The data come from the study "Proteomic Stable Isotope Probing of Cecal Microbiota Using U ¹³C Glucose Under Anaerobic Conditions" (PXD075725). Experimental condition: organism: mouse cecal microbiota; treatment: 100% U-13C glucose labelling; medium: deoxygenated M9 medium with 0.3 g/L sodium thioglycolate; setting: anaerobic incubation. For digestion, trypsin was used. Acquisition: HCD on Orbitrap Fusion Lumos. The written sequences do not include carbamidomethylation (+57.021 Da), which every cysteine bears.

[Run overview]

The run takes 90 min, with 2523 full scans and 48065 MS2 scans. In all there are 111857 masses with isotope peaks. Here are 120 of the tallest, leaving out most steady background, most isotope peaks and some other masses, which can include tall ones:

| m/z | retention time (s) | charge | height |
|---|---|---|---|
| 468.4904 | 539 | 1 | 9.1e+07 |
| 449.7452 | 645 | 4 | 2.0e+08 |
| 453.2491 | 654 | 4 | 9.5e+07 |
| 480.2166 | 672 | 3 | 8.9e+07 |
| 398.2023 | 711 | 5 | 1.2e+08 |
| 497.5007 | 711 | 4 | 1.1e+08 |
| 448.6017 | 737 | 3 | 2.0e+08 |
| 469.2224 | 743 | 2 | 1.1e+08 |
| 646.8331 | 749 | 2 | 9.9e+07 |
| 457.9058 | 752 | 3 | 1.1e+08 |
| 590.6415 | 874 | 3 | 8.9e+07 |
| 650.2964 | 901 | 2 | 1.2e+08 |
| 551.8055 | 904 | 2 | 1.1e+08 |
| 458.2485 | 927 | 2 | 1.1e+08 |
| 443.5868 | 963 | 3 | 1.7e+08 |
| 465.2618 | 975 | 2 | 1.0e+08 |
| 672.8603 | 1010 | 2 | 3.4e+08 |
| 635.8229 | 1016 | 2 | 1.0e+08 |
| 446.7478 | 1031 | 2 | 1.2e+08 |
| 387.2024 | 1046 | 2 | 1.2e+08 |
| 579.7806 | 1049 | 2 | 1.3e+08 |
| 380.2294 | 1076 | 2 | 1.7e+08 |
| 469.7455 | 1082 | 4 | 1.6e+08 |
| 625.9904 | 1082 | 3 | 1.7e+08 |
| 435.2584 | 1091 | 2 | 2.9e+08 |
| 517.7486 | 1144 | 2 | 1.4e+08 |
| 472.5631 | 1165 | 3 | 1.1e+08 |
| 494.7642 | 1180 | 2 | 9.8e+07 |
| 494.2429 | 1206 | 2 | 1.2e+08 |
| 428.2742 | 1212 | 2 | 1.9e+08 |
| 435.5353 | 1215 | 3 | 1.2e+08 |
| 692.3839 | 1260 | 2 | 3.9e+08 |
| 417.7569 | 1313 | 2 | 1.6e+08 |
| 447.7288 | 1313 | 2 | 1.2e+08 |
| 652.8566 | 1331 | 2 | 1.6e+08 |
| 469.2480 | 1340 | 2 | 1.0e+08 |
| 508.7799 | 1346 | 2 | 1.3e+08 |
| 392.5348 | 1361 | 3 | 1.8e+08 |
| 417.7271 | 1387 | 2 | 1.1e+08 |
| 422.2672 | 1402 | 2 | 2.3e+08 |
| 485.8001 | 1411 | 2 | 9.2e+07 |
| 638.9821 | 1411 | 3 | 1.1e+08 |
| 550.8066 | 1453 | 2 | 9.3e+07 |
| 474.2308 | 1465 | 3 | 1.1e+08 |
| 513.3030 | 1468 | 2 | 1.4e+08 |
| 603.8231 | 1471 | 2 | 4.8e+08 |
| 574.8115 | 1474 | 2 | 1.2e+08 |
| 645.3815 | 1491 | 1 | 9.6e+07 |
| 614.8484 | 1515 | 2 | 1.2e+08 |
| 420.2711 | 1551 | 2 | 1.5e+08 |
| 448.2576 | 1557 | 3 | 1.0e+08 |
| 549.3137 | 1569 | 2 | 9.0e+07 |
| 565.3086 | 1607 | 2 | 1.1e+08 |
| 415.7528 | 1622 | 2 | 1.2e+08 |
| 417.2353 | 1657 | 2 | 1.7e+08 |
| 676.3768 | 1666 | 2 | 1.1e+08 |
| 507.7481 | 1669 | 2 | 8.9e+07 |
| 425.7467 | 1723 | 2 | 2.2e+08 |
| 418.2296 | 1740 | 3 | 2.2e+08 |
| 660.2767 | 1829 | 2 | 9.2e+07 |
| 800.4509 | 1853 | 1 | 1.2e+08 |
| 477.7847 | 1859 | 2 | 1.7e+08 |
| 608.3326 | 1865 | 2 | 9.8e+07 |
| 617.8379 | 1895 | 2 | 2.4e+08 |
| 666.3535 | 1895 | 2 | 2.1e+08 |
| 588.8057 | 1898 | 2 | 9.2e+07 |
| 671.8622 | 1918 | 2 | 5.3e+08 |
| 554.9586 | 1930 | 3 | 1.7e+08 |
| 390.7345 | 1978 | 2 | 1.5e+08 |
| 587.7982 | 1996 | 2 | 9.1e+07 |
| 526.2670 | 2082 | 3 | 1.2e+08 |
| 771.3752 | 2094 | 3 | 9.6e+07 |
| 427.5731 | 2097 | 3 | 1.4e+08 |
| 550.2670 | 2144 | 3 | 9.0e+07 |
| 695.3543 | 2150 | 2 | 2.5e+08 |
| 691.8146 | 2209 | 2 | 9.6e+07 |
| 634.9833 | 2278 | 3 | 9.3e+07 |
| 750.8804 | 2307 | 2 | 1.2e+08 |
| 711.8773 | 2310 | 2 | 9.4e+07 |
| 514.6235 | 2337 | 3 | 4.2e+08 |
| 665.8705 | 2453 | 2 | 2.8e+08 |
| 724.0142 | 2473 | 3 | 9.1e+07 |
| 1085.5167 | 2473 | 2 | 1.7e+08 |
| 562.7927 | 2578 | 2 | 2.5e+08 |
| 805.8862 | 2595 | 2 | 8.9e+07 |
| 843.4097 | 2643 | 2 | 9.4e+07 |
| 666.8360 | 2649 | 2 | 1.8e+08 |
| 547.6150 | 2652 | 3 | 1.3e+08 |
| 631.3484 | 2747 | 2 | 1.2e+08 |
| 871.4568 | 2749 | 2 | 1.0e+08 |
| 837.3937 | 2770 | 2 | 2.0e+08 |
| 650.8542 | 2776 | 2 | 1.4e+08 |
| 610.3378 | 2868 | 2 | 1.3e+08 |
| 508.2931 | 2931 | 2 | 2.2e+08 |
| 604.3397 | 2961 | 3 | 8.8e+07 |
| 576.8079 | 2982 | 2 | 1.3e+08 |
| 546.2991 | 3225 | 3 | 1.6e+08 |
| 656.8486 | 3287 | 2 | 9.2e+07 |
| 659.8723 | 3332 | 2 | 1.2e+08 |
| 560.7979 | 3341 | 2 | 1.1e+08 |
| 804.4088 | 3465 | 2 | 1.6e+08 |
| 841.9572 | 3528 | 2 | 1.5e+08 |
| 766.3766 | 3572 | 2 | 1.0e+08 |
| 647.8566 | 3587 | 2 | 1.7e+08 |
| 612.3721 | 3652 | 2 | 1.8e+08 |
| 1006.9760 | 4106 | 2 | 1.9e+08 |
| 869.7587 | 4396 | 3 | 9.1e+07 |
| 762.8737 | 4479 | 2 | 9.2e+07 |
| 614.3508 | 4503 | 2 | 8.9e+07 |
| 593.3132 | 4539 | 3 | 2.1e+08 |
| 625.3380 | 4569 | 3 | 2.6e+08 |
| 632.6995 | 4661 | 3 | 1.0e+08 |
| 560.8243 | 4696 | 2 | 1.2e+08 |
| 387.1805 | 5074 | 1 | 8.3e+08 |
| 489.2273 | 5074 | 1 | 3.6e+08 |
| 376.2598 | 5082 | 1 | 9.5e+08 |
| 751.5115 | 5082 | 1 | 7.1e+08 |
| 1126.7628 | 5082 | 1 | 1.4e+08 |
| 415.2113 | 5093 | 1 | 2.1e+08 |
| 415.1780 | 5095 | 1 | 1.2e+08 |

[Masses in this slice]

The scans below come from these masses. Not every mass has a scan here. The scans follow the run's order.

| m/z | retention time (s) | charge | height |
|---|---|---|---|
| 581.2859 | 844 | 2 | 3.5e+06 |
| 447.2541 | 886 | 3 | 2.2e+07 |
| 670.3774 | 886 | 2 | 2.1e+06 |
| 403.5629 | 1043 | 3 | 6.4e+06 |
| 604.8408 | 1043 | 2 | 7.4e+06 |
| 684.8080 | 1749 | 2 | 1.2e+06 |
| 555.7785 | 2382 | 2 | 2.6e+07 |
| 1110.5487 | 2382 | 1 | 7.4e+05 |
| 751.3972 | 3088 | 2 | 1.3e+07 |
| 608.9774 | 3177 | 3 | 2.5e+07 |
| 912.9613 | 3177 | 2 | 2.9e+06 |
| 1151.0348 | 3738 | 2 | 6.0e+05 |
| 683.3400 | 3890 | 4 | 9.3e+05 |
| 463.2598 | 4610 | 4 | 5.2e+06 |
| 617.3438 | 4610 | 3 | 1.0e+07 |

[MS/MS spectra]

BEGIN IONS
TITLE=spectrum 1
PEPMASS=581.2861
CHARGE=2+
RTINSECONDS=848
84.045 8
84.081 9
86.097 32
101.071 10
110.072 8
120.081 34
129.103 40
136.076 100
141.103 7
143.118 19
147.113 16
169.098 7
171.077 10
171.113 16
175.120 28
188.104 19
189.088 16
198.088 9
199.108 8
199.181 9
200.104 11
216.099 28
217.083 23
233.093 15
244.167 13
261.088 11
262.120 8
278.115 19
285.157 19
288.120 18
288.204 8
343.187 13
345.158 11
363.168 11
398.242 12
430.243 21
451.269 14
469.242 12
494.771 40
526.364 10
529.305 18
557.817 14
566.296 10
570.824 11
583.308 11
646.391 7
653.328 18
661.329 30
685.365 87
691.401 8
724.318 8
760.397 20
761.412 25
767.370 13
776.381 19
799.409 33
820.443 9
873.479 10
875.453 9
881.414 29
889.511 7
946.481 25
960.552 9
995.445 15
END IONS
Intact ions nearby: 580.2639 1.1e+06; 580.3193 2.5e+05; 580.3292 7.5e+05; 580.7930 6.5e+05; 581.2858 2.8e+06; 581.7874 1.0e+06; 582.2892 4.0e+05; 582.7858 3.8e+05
Leading candidate: NTFNPSAPGTR
How sure: 99%
Assignments: 120.081 immonium F, 175.120 y1, 188.104 a2, 198.088 b2-H2O, 216.099 b2, 343.187 y7^2+, 345.158 b3-H2O, 363.168 b3, 430.243 y4, 685.365 y7, 799.409 y8, 946.481 y9

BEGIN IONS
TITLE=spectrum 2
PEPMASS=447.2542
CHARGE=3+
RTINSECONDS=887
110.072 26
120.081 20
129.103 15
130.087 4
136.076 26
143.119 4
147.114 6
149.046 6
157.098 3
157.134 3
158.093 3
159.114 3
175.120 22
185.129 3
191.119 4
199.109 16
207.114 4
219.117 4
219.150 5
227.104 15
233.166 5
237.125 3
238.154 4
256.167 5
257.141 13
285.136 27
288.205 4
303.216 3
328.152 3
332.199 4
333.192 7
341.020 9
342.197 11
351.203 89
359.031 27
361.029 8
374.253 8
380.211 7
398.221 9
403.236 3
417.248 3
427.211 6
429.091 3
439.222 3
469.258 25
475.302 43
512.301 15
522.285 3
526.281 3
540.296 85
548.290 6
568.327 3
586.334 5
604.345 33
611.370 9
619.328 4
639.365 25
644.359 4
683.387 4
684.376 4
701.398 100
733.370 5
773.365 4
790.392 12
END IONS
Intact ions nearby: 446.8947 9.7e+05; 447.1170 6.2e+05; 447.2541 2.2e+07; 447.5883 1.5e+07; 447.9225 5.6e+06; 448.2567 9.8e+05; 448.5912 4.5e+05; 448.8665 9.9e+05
Leading candidate: HFLAAVPETAKR
How sure: 99%
Assignments: 110.072 immonium H, 120.081 immonium F, 157.134 internal LA-CO, 158.093 y1-NH3, 175.120 y1, 185.129 internal LA, 199.109 internal PE-CO, 227.104 internal PE, 238.154 y4^2+, 256.167 internal LAA, 257.141 a2, 285.136 b2, 303.216 y2, 328.152 internal PET, 332.199 internal FLA, 342.197 y6-H2O^2+, 351.203 y6^2+, 374.253 y3, 380.211 b3-H2O, 398.221 b3, 403.236 internal FLAA, 469.258 b4, 475.302 y4, 512.301 a5, 522.285 b5-H2O, 540.296 b5, 586.334 y5-H2O, 604.345 y5, 611.370 a6, 639.365 b6, 683.387 y6-H2O, 684.376 y6-NH3, 701.398 y6

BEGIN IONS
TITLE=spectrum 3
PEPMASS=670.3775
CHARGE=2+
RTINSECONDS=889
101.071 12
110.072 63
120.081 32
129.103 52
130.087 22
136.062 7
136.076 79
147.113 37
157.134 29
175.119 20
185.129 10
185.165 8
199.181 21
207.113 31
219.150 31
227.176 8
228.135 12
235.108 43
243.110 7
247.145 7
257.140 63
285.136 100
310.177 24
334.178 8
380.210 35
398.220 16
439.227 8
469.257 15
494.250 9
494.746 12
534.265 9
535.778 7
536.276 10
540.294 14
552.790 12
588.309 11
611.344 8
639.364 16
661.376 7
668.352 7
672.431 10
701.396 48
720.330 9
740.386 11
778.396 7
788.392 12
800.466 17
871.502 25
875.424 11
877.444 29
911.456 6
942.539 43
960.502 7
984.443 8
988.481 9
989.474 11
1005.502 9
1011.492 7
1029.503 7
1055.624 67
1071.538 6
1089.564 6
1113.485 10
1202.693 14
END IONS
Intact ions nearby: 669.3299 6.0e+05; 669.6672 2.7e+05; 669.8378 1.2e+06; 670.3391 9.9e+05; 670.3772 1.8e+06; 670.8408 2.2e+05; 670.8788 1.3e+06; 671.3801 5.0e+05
Same neutral mass as scan 2, in a different charge state and at about the same time. Shared peaks include that scan's b2, b3, b4, b5, b6, y1 and y6.
Leading candidate: HFLAAVPETAKR
How sure: 99%
Assignments: 110.072 immonium H, 120.081 immonium F, 157.134 internal LA-CO, 175.119 y1, 185.129 internal LA, 257.140 a2, 285.136 b2, 380.210 b3-H2O, 398.220 b3, 469.257 b4, 540.294 b5, 639.364 b6, 661.376 precursor-H2O^2+, 701.396 y6, 800.466 y7, 871.502 y8, 942.539 y9, 1055.624 y10, 1202.693 y11

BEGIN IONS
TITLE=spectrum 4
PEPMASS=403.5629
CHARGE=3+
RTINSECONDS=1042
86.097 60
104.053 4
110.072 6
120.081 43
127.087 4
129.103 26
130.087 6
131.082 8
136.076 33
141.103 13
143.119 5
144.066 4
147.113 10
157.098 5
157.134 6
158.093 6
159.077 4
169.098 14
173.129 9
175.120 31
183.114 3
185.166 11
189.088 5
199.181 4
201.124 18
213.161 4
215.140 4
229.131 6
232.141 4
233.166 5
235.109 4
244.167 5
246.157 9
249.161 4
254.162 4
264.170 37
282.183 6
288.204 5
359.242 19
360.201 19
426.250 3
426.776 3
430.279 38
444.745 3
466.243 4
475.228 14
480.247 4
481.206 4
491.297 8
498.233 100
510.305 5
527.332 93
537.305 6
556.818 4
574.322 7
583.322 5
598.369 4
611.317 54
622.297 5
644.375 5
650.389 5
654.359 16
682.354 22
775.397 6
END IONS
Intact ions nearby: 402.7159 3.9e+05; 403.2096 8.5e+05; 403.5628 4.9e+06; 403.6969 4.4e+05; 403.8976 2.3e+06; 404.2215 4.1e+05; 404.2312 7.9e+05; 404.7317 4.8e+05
Leading candidate: RPEDIAPAIAR
How sure: 99%
Assignments: 86.097 immonium L/I, 141.103 internal AP-CO, 158.093 y1-NH3, 169.098 internal AP, 175.120 y1, 229.131 y2-NH3, 246.157 y2, 254.162 b2, 264.170 y5^2+, 282.183 internal IAP, 359.242 y3, 430.279 y4, 481.206 b4-NH3, 498.233 b4, 510.305 y5-NH3, 527.332 y5, 583.322 a5, 598.369 y6, 611.317 b5, 654.359 a6, 682.354 b6

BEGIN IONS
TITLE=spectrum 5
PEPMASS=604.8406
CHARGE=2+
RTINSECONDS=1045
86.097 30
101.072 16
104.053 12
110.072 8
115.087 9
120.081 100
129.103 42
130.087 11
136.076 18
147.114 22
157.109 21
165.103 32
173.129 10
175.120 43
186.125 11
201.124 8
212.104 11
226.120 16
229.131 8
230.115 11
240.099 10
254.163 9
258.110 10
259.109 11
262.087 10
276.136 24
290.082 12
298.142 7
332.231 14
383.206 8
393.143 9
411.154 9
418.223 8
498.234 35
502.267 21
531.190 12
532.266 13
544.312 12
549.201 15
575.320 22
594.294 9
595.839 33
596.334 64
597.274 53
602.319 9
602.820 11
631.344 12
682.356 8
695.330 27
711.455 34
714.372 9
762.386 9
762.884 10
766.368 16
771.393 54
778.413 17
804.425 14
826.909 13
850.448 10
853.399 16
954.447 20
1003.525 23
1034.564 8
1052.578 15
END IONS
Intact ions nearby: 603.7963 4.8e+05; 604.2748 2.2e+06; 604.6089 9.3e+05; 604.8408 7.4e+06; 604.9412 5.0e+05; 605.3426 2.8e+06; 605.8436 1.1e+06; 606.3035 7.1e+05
Same neutral mass as scan 4, in a different charge state and at about the same time. Shared peaks include that scan's b2, b4, b6 and y1.
Leading candidate: RPEDIAPAIAR
How sure: 99%
Assignments: 86.097 immonium L/I, 157.109 y1-H2O, 175.120 y1, 229.131 y2-NH3, 254.163 b2, 383.206 b3, 498.234 b4, 594.294 b5-NH3, 595.839 precursor-H2O^2+, 596.334 precursor-NH3^2+, 682.356 b6, 711.455 y7, 762.386 b7-NH3, 850.448 b8, 1034.564 b10, 1052.578 y10

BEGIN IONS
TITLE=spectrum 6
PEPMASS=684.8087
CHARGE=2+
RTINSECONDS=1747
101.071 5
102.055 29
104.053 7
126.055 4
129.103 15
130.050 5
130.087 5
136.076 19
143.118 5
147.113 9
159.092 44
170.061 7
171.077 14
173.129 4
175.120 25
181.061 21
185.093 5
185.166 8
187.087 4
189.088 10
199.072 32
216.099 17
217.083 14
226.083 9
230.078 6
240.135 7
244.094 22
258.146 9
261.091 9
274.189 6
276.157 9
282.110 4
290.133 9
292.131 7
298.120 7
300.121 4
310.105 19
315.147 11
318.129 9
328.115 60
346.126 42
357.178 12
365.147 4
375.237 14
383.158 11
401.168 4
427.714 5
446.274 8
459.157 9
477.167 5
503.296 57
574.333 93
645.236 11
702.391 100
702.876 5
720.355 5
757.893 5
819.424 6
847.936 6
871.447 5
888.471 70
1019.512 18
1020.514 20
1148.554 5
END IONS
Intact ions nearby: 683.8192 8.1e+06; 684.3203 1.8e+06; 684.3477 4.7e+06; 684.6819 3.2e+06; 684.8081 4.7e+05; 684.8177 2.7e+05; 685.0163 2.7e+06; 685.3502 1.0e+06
Leading candidate: NDADAMVFQTEK
How sure: 90%
Assignments: 101.071 immonium Q, 102.055 immonium E, 104.053 immonium M, 129.103 y1-H2O, 130.087 y1-NH3, 147.113 y1, 230.078 b2, 258.146 y2-H2O, 276.157 y2

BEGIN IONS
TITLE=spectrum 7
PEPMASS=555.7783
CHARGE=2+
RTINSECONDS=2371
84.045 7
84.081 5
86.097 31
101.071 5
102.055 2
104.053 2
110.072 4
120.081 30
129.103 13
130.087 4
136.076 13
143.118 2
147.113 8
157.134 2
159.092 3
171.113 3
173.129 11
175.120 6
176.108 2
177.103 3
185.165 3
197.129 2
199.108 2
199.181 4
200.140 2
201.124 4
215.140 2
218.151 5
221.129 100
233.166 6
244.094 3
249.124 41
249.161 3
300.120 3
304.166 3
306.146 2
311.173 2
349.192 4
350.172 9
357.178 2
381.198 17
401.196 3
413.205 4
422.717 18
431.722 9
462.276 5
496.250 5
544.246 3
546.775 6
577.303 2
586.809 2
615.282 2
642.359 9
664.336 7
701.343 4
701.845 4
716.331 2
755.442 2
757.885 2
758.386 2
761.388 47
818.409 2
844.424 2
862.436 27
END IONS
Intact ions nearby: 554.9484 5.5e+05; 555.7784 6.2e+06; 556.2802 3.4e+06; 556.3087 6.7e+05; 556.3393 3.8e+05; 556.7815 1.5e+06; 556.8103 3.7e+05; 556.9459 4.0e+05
Leading candidate: TFTPSDLMAK
How sure: 99%
Assignments: 84.081 immonium K-NH3, 86.097 immonium L/I, 104.053 immonium M, 120.081 immonium F, 129.103 y1-H2O, 130.087 y1-NH3, 147.113 y1, 171.113 internal TP-CO, 199.108 internal TP, 200.140 y2-H2O, 201.124 y2-NH3, 218.151 y2, 221.129 a2, 249.124 b2, 300.120 internal PSD, 349.192 y3, 350.172 b3, 381.198 y7^2+, 413.205 internal PSDL, 422.717 y8-H2O^2+, 431.722 y8^2+, 462.276 y4, 496.250 y9-H2O^2+, 544.246 internal PSDLM, 546.775 precursor-H2O^2+, 577.303 y5, 615.282 internal PSDLMA, 664.336 y6, 761.388 y7, 844.424 y8-H2O, 862.436 y8

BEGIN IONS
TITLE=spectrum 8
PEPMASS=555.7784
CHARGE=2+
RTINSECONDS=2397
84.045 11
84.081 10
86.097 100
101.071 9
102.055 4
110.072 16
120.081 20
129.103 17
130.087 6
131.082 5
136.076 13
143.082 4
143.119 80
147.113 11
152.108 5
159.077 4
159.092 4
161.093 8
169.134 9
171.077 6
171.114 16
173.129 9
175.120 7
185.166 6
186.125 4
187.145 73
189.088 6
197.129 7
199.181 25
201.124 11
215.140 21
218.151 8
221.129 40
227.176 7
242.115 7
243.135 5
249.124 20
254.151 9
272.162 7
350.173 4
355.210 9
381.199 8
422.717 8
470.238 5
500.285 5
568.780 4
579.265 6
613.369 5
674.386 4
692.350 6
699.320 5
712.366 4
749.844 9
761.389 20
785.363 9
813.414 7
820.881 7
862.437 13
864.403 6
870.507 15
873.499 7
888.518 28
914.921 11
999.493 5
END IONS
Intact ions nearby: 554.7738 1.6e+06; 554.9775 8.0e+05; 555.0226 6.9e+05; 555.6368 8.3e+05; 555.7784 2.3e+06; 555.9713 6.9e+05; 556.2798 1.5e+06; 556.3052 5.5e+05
Same precursor as scan 7 and at about the same time. The peaks in common include that scan's b2, b3, y1, y2, y7, y7^2+ and y8.
Leading candidate: TFTPSDLMAK
How sure: 90%
Assignments: 84.081 immonium K-NH3, 86.097 immonium L/I, 120.081 immonium F, 129.103 y1-H2O, 130.087 y1-NH3, 147.113 y1, 201.124 y2-NH3, 218.151 y2, 221.129 a2, 249.124 b2, 350.173 b3, 381.199 y7^2+, 422.717 y8-H2O^2+, 761.389 y7, 862.437 y8

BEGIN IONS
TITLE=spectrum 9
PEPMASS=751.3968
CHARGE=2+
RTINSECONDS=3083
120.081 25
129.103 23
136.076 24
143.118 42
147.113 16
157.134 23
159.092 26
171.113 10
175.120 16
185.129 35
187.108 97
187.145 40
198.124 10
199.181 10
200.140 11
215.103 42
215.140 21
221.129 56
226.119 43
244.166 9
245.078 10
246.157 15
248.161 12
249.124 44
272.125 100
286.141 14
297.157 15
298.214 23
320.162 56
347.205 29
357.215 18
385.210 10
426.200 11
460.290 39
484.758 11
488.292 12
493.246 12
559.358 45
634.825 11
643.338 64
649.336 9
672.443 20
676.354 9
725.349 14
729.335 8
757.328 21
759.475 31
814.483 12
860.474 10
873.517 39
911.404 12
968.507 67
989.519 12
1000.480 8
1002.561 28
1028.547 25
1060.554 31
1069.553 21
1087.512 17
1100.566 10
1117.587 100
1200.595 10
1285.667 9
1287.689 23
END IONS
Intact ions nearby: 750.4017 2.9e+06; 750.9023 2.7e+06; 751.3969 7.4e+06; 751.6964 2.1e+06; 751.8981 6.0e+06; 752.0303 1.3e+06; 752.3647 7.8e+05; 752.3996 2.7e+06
Leading candidate: DVGIDENSIVLTAR
How sure: 99%
Assignments: 175.120 y1, 187.108 a2, 215.103 b2, 246.157 y2, 272.125 b3, 286.141 internal GID, 347.205 y3, 357.215 a4, 385.210 b4, 460.290 y4, 559.358 y5, 672.443 y6, 759.475 y7, 873.517 y8, 1002.561 y9, 1100.566 y10-NH3, 1117.587 y10, 1287.689 y12

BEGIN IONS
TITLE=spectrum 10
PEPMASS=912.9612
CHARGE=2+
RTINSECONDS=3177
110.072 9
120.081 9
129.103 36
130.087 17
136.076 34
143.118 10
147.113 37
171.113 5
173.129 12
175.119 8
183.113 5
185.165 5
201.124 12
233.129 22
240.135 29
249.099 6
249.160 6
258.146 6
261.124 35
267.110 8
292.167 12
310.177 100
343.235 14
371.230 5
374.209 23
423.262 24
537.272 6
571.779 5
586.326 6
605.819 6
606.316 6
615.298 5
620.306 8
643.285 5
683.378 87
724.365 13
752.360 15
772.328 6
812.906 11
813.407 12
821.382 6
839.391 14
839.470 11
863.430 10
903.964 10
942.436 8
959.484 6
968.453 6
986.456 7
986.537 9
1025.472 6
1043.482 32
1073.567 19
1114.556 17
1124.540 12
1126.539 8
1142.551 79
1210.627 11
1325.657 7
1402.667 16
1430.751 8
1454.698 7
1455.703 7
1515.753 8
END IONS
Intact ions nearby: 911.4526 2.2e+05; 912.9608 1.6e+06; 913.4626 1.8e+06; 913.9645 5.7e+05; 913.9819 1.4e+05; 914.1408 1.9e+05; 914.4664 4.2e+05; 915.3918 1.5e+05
Leading candidate: VTGIEDHSFGVPYIYK
How sure: 99%
Assignments: 110.072 immonium H, 120.081 immonium F, 129.103 y1-H2O, 130.087 y1-NH3, 136.076 immonium Y, 143.118 internal GI-CO, 147.113 y1, 171.113 internal GI, 173.129 a2, 183.113 b2-H2O, 201.124 b2, 233.129 internal PY-CO, 240.135 b3-H2O, 258.146 b3, 261.124 internal PY, 292.167 y2-H2O, 310.177 y2, 343.235 a4, 371.230 b4, 374.209 internal PYI, 423.262 y3, 537.272 internal PYIY, 571.779 b11^2+, 586.326 y4, 605.819 y10^2+, 606.316 y10^2+ iso1, 615.298 b6, 620.306 b12^2+, 683.378 y5, 724.365 a7, 752.360 b7, 812.906 y14^2+, 813.407 y14^2+ iso1, 821.382 b8-H2O, 839.391 b8, 839.470 y7, 863.430 y15^2+, 903.964 precursor-H2O^2+, 968.453 b9-H2O, 986.456 b9, 986.537 y8, 1025.472 b10-H2O, 1043.482 b10, 1073.567 y9, 1114.556 a11, 1124.540 b11-H2O, 1142.551 b11, 1210.627 y10, 1325.657 y11, 1402.667 b13, 1454.698 y12, 1455.703 y12 iso1, 1515.753 b14

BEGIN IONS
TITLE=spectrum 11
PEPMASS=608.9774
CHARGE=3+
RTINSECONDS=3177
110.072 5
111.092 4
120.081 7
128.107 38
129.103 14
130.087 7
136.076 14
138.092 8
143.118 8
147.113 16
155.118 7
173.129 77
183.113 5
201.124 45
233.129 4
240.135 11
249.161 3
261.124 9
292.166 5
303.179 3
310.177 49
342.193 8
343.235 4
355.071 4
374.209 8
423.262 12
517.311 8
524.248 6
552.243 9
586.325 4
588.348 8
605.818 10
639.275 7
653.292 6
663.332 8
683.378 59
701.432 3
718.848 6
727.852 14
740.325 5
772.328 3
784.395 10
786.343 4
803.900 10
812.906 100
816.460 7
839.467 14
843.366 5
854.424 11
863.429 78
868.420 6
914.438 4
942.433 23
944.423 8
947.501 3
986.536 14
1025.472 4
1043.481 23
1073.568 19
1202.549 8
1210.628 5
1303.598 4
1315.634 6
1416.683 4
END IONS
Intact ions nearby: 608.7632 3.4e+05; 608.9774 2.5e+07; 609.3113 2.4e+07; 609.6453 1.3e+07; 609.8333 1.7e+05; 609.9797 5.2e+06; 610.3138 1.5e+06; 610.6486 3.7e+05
The same neutral mass as scan 10, at another charge and at about the same time. Shared peaks include scan 10's y5, y7, y8, y9, y10, y10^2+, y14^2+ and y15^2+.
Leading candidate: VTGIEDHSFGVPYIYK
How sure: 99%
Assignments: 110.072 immonium H, 120.081 immonium F, 129.103 y1-H2O, 130.087 y1-NH3, 136.076 immonium Y, 147.113 y1, 173.129 a2, 183.113 b2-H2O, 201.124 b2, 233.129 internal PY-CO, 240.135 b3-H2O, 261.124 internal PY, 292.166 y2-H2O, 310.177 y2, 342.193 y5^2+, 374.209 internal PYI, 423.262 y3, 586.325 y4, 605.818 y10^2+, 663.332 y11^2+, 683.378 y5, 718.848 y12-H2O^2+, 727.852 y12^2+, 784.395 y13^2+, 803.900 y14-H2O^2+, 812.906 y14^2+, 839.467 y7, 854.424 y15-H2O^2+, 863.429 y15^2+, 986.536 y8, 1025.472 b10-H2O, 1043.481 b10, 1073.568 y9, 1210.628 y10
Likely co-fragmented peptide: EHKPLCLMDLATIGAR [z=3] - 303.179 y3, 517.311 y5, 588.348 y6, 701.432 y7, 816.460 y8, 947.501 y9

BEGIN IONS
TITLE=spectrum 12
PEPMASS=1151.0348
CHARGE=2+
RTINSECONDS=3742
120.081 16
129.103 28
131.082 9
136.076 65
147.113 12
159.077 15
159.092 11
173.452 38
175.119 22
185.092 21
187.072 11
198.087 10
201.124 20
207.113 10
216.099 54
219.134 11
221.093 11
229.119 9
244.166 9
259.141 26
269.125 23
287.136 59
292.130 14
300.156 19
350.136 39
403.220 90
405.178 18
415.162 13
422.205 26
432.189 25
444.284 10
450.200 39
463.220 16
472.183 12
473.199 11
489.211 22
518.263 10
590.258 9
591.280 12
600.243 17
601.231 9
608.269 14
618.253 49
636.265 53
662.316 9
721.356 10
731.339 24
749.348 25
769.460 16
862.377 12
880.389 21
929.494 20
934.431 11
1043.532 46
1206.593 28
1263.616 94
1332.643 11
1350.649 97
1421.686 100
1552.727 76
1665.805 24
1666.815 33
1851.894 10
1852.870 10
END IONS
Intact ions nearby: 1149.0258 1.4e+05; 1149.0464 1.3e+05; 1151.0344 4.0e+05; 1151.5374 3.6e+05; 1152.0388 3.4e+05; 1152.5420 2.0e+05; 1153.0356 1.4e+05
Leading candidate: SAGAYGEIMASGYNCRPLPSSL
How sure: 99%
Assignments: 131.082 a2, 136.076 immonium Y, 159.077 b2, 185.092 internal PS, 187.072 internal GE, 198.087 b3-H2O, 201.124 y2-H2O, 216.099 b3, 219.134 y2, 221.093 internal YG, 259.141 a4, 269.125 b4-H2O, 287.136 b4, 292.130 internal GAY, 300.156 internal GEI, 350.136 internal YGE, 403.220 y4, 422.205 a5, 432.189 b5-H2O, 450.200 b5, 463.220 internal YGEI, 489.211 b6-H2O, 608.269 a7, 618.253 b7-H2O, 636.265 b7, 721.356 a8, 731.339 b8-H2O, 749.348 b8, 769.460 y7, 862.377 b9-H2O, 880.389 b9, 929.494 y8, 1043.532 y9, 1206.593 y10, 1263.616 y11, 1332.643 y12-H2O, 1350.649 y12, 1421.686 y13, 1552.727 y14, 1665.805 y15, 1666.815 y15 iso1, 1851.894 y17

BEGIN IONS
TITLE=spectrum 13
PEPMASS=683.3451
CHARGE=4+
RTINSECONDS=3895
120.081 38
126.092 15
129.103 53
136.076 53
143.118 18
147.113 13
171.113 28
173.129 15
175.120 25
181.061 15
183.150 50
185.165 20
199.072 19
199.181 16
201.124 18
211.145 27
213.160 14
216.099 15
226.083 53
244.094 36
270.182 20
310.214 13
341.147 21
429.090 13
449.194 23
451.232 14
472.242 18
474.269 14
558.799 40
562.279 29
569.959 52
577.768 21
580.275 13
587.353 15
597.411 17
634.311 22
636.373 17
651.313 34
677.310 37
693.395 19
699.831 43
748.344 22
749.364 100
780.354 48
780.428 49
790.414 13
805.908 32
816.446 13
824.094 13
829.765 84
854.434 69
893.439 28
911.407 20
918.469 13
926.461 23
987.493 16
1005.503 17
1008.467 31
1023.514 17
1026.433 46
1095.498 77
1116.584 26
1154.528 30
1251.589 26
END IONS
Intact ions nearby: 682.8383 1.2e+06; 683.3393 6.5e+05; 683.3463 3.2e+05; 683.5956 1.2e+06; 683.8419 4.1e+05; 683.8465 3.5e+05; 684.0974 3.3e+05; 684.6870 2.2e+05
Leading candidate: ENPPKELAGSPIVMIKDYADLNCR
How sure: 99%
Assignments: 136.076 immonium Y, 175.120 y1, 183.150 internal PI-CO, 185.165 internal IV-CO, 211.145 internal PI, 213.160 internal IV, 216.099 a2, 226.083 b2-H2O, 244.094 b2, 310.214 internal PIV, 341.147 b3, 449.194 y3, 562.279 y4, 569.959 y14^3+, 577.768 y9^2+, 634.311 y10^2+, 636.373 internal PPKELA, 677.310 y5, 699.831 y11^2+, 748.344 y6, 749.364 y12^2+, 790.414 b7-H2O, 805.908 y13^2+, 829.765 y22^3+, 854.434 y14^2+, 911.407 y7, 918.469 b9-H2O, 926.461 y16^2+, 1005.503 b10-H2O, 1023.514 b10, 1026.433 y8, 1154.528 y9

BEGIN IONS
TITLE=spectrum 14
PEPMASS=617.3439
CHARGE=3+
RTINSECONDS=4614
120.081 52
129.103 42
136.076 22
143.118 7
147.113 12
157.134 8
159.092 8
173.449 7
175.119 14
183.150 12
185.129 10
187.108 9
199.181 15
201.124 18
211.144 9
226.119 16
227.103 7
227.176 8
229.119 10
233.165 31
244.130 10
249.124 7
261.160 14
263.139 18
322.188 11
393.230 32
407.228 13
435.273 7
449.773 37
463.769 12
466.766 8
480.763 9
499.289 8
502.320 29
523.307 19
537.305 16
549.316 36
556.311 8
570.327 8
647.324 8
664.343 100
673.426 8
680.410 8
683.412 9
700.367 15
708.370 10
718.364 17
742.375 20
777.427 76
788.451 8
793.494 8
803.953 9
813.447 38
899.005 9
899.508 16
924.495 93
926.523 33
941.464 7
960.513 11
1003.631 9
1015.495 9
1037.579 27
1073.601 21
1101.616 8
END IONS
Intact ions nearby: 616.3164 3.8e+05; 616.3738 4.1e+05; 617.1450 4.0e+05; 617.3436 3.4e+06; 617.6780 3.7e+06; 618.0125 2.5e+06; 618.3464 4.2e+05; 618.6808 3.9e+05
Leading candidate: DKGGKDVLLFIDNIFR
How sure: 98%
Assignments: 120.081 immonium F, 175.119 y1, 199.181 internal LL-CO, 201.124 internal ID-CO, 226.119 b2-H2O, 227.103 b2-NH3, 227.176 internal LL, 229.119 internal ID, 233.165 internal LF-CO, 244.130 b2, 261.160 internal LF, 322.188 y2, 407.228 b8^2+, 435.273 y3, 463.769 b9^2+, 537.305 b10^2+, 549.316 y4, 664.343 y5, 700.367 b7, 777.427 y6, 803.953 y14^2+, 813.447 b8, 924.495 y7, 1037.579 y8, 1073.601 b10

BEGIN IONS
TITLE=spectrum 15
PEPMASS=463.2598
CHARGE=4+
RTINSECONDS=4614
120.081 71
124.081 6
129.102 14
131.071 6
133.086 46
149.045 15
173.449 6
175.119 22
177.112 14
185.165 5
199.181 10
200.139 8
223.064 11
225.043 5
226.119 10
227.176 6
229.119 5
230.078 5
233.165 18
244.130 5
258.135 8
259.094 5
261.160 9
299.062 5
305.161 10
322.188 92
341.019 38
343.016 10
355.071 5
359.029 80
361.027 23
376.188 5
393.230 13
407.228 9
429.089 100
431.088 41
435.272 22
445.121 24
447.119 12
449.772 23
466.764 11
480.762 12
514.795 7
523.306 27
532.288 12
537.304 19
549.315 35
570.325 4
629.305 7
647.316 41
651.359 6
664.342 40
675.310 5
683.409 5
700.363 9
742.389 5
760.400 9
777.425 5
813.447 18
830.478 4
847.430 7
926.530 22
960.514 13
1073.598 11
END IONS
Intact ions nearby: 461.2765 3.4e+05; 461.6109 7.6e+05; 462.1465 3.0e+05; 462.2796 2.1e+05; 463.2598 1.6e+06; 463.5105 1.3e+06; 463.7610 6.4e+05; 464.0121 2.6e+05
Same neutral mass as scan 14, in a different charge state and at about the same time. Shared peaks include that scan's b10, b10^2+, y1, y2, y3, y4, y5 and y6.
Leading candidate: DKGGKDVLLFIDNIFR
How sure: 98%
Assignments: 120.081 immonium F, 175.119 y1, 199.181 internal LL-CO, 226.119 b2-H2O, 227.176 internal LL, 229.119 internal ID, 230.078 internal DN, 233.165 internal LF-CO, 244.130 b2, 261.160 internal LF, 305.161 y2-NH3, 322.188 y2, 376.188 internal FID, 407.228 b8^2+, 435.272 y3, 532.288 y4-NH3, 537.304 b10^2+, 549.315 y4, 647.316 y5-NH3, 651.359 b12^2+, 664.342 y5, 700.363 b7, 760.400 y6-NH3, 777.425 y6, 813.447 b8, 926.530 b9, 1073.598 b10

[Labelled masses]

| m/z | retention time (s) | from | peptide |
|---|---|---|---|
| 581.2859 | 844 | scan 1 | NTFNPSAPGTR |
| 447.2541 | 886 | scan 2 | HFLAAVPETAKR |
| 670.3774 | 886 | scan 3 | HFLAAVPETAKR |
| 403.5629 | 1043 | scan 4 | RPEDIAPAIAR |
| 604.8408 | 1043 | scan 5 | RPEDIAPAIAR |
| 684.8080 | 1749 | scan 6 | NDADAMVFQTEK |
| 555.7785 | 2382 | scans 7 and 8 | TFTPSDLMAK |
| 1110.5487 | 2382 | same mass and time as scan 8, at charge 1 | TFTPSDLMAK |
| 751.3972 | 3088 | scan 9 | DVGIDENSIVLTAR |
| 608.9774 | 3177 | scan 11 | VTGIEDHSFGVPYIYK |
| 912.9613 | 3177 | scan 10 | VTGIEDHSFGVPYIYK |
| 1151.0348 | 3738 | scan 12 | SAGAYGEIMASGYNCRPLPSSL |
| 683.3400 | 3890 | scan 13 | ENPPKELAGSPIVMIKDYADLNCR |
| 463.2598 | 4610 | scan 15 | DKGGKDVLLFIDNIFR |
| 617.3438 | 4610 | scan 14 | DKGGKDVLLFIDNIFR |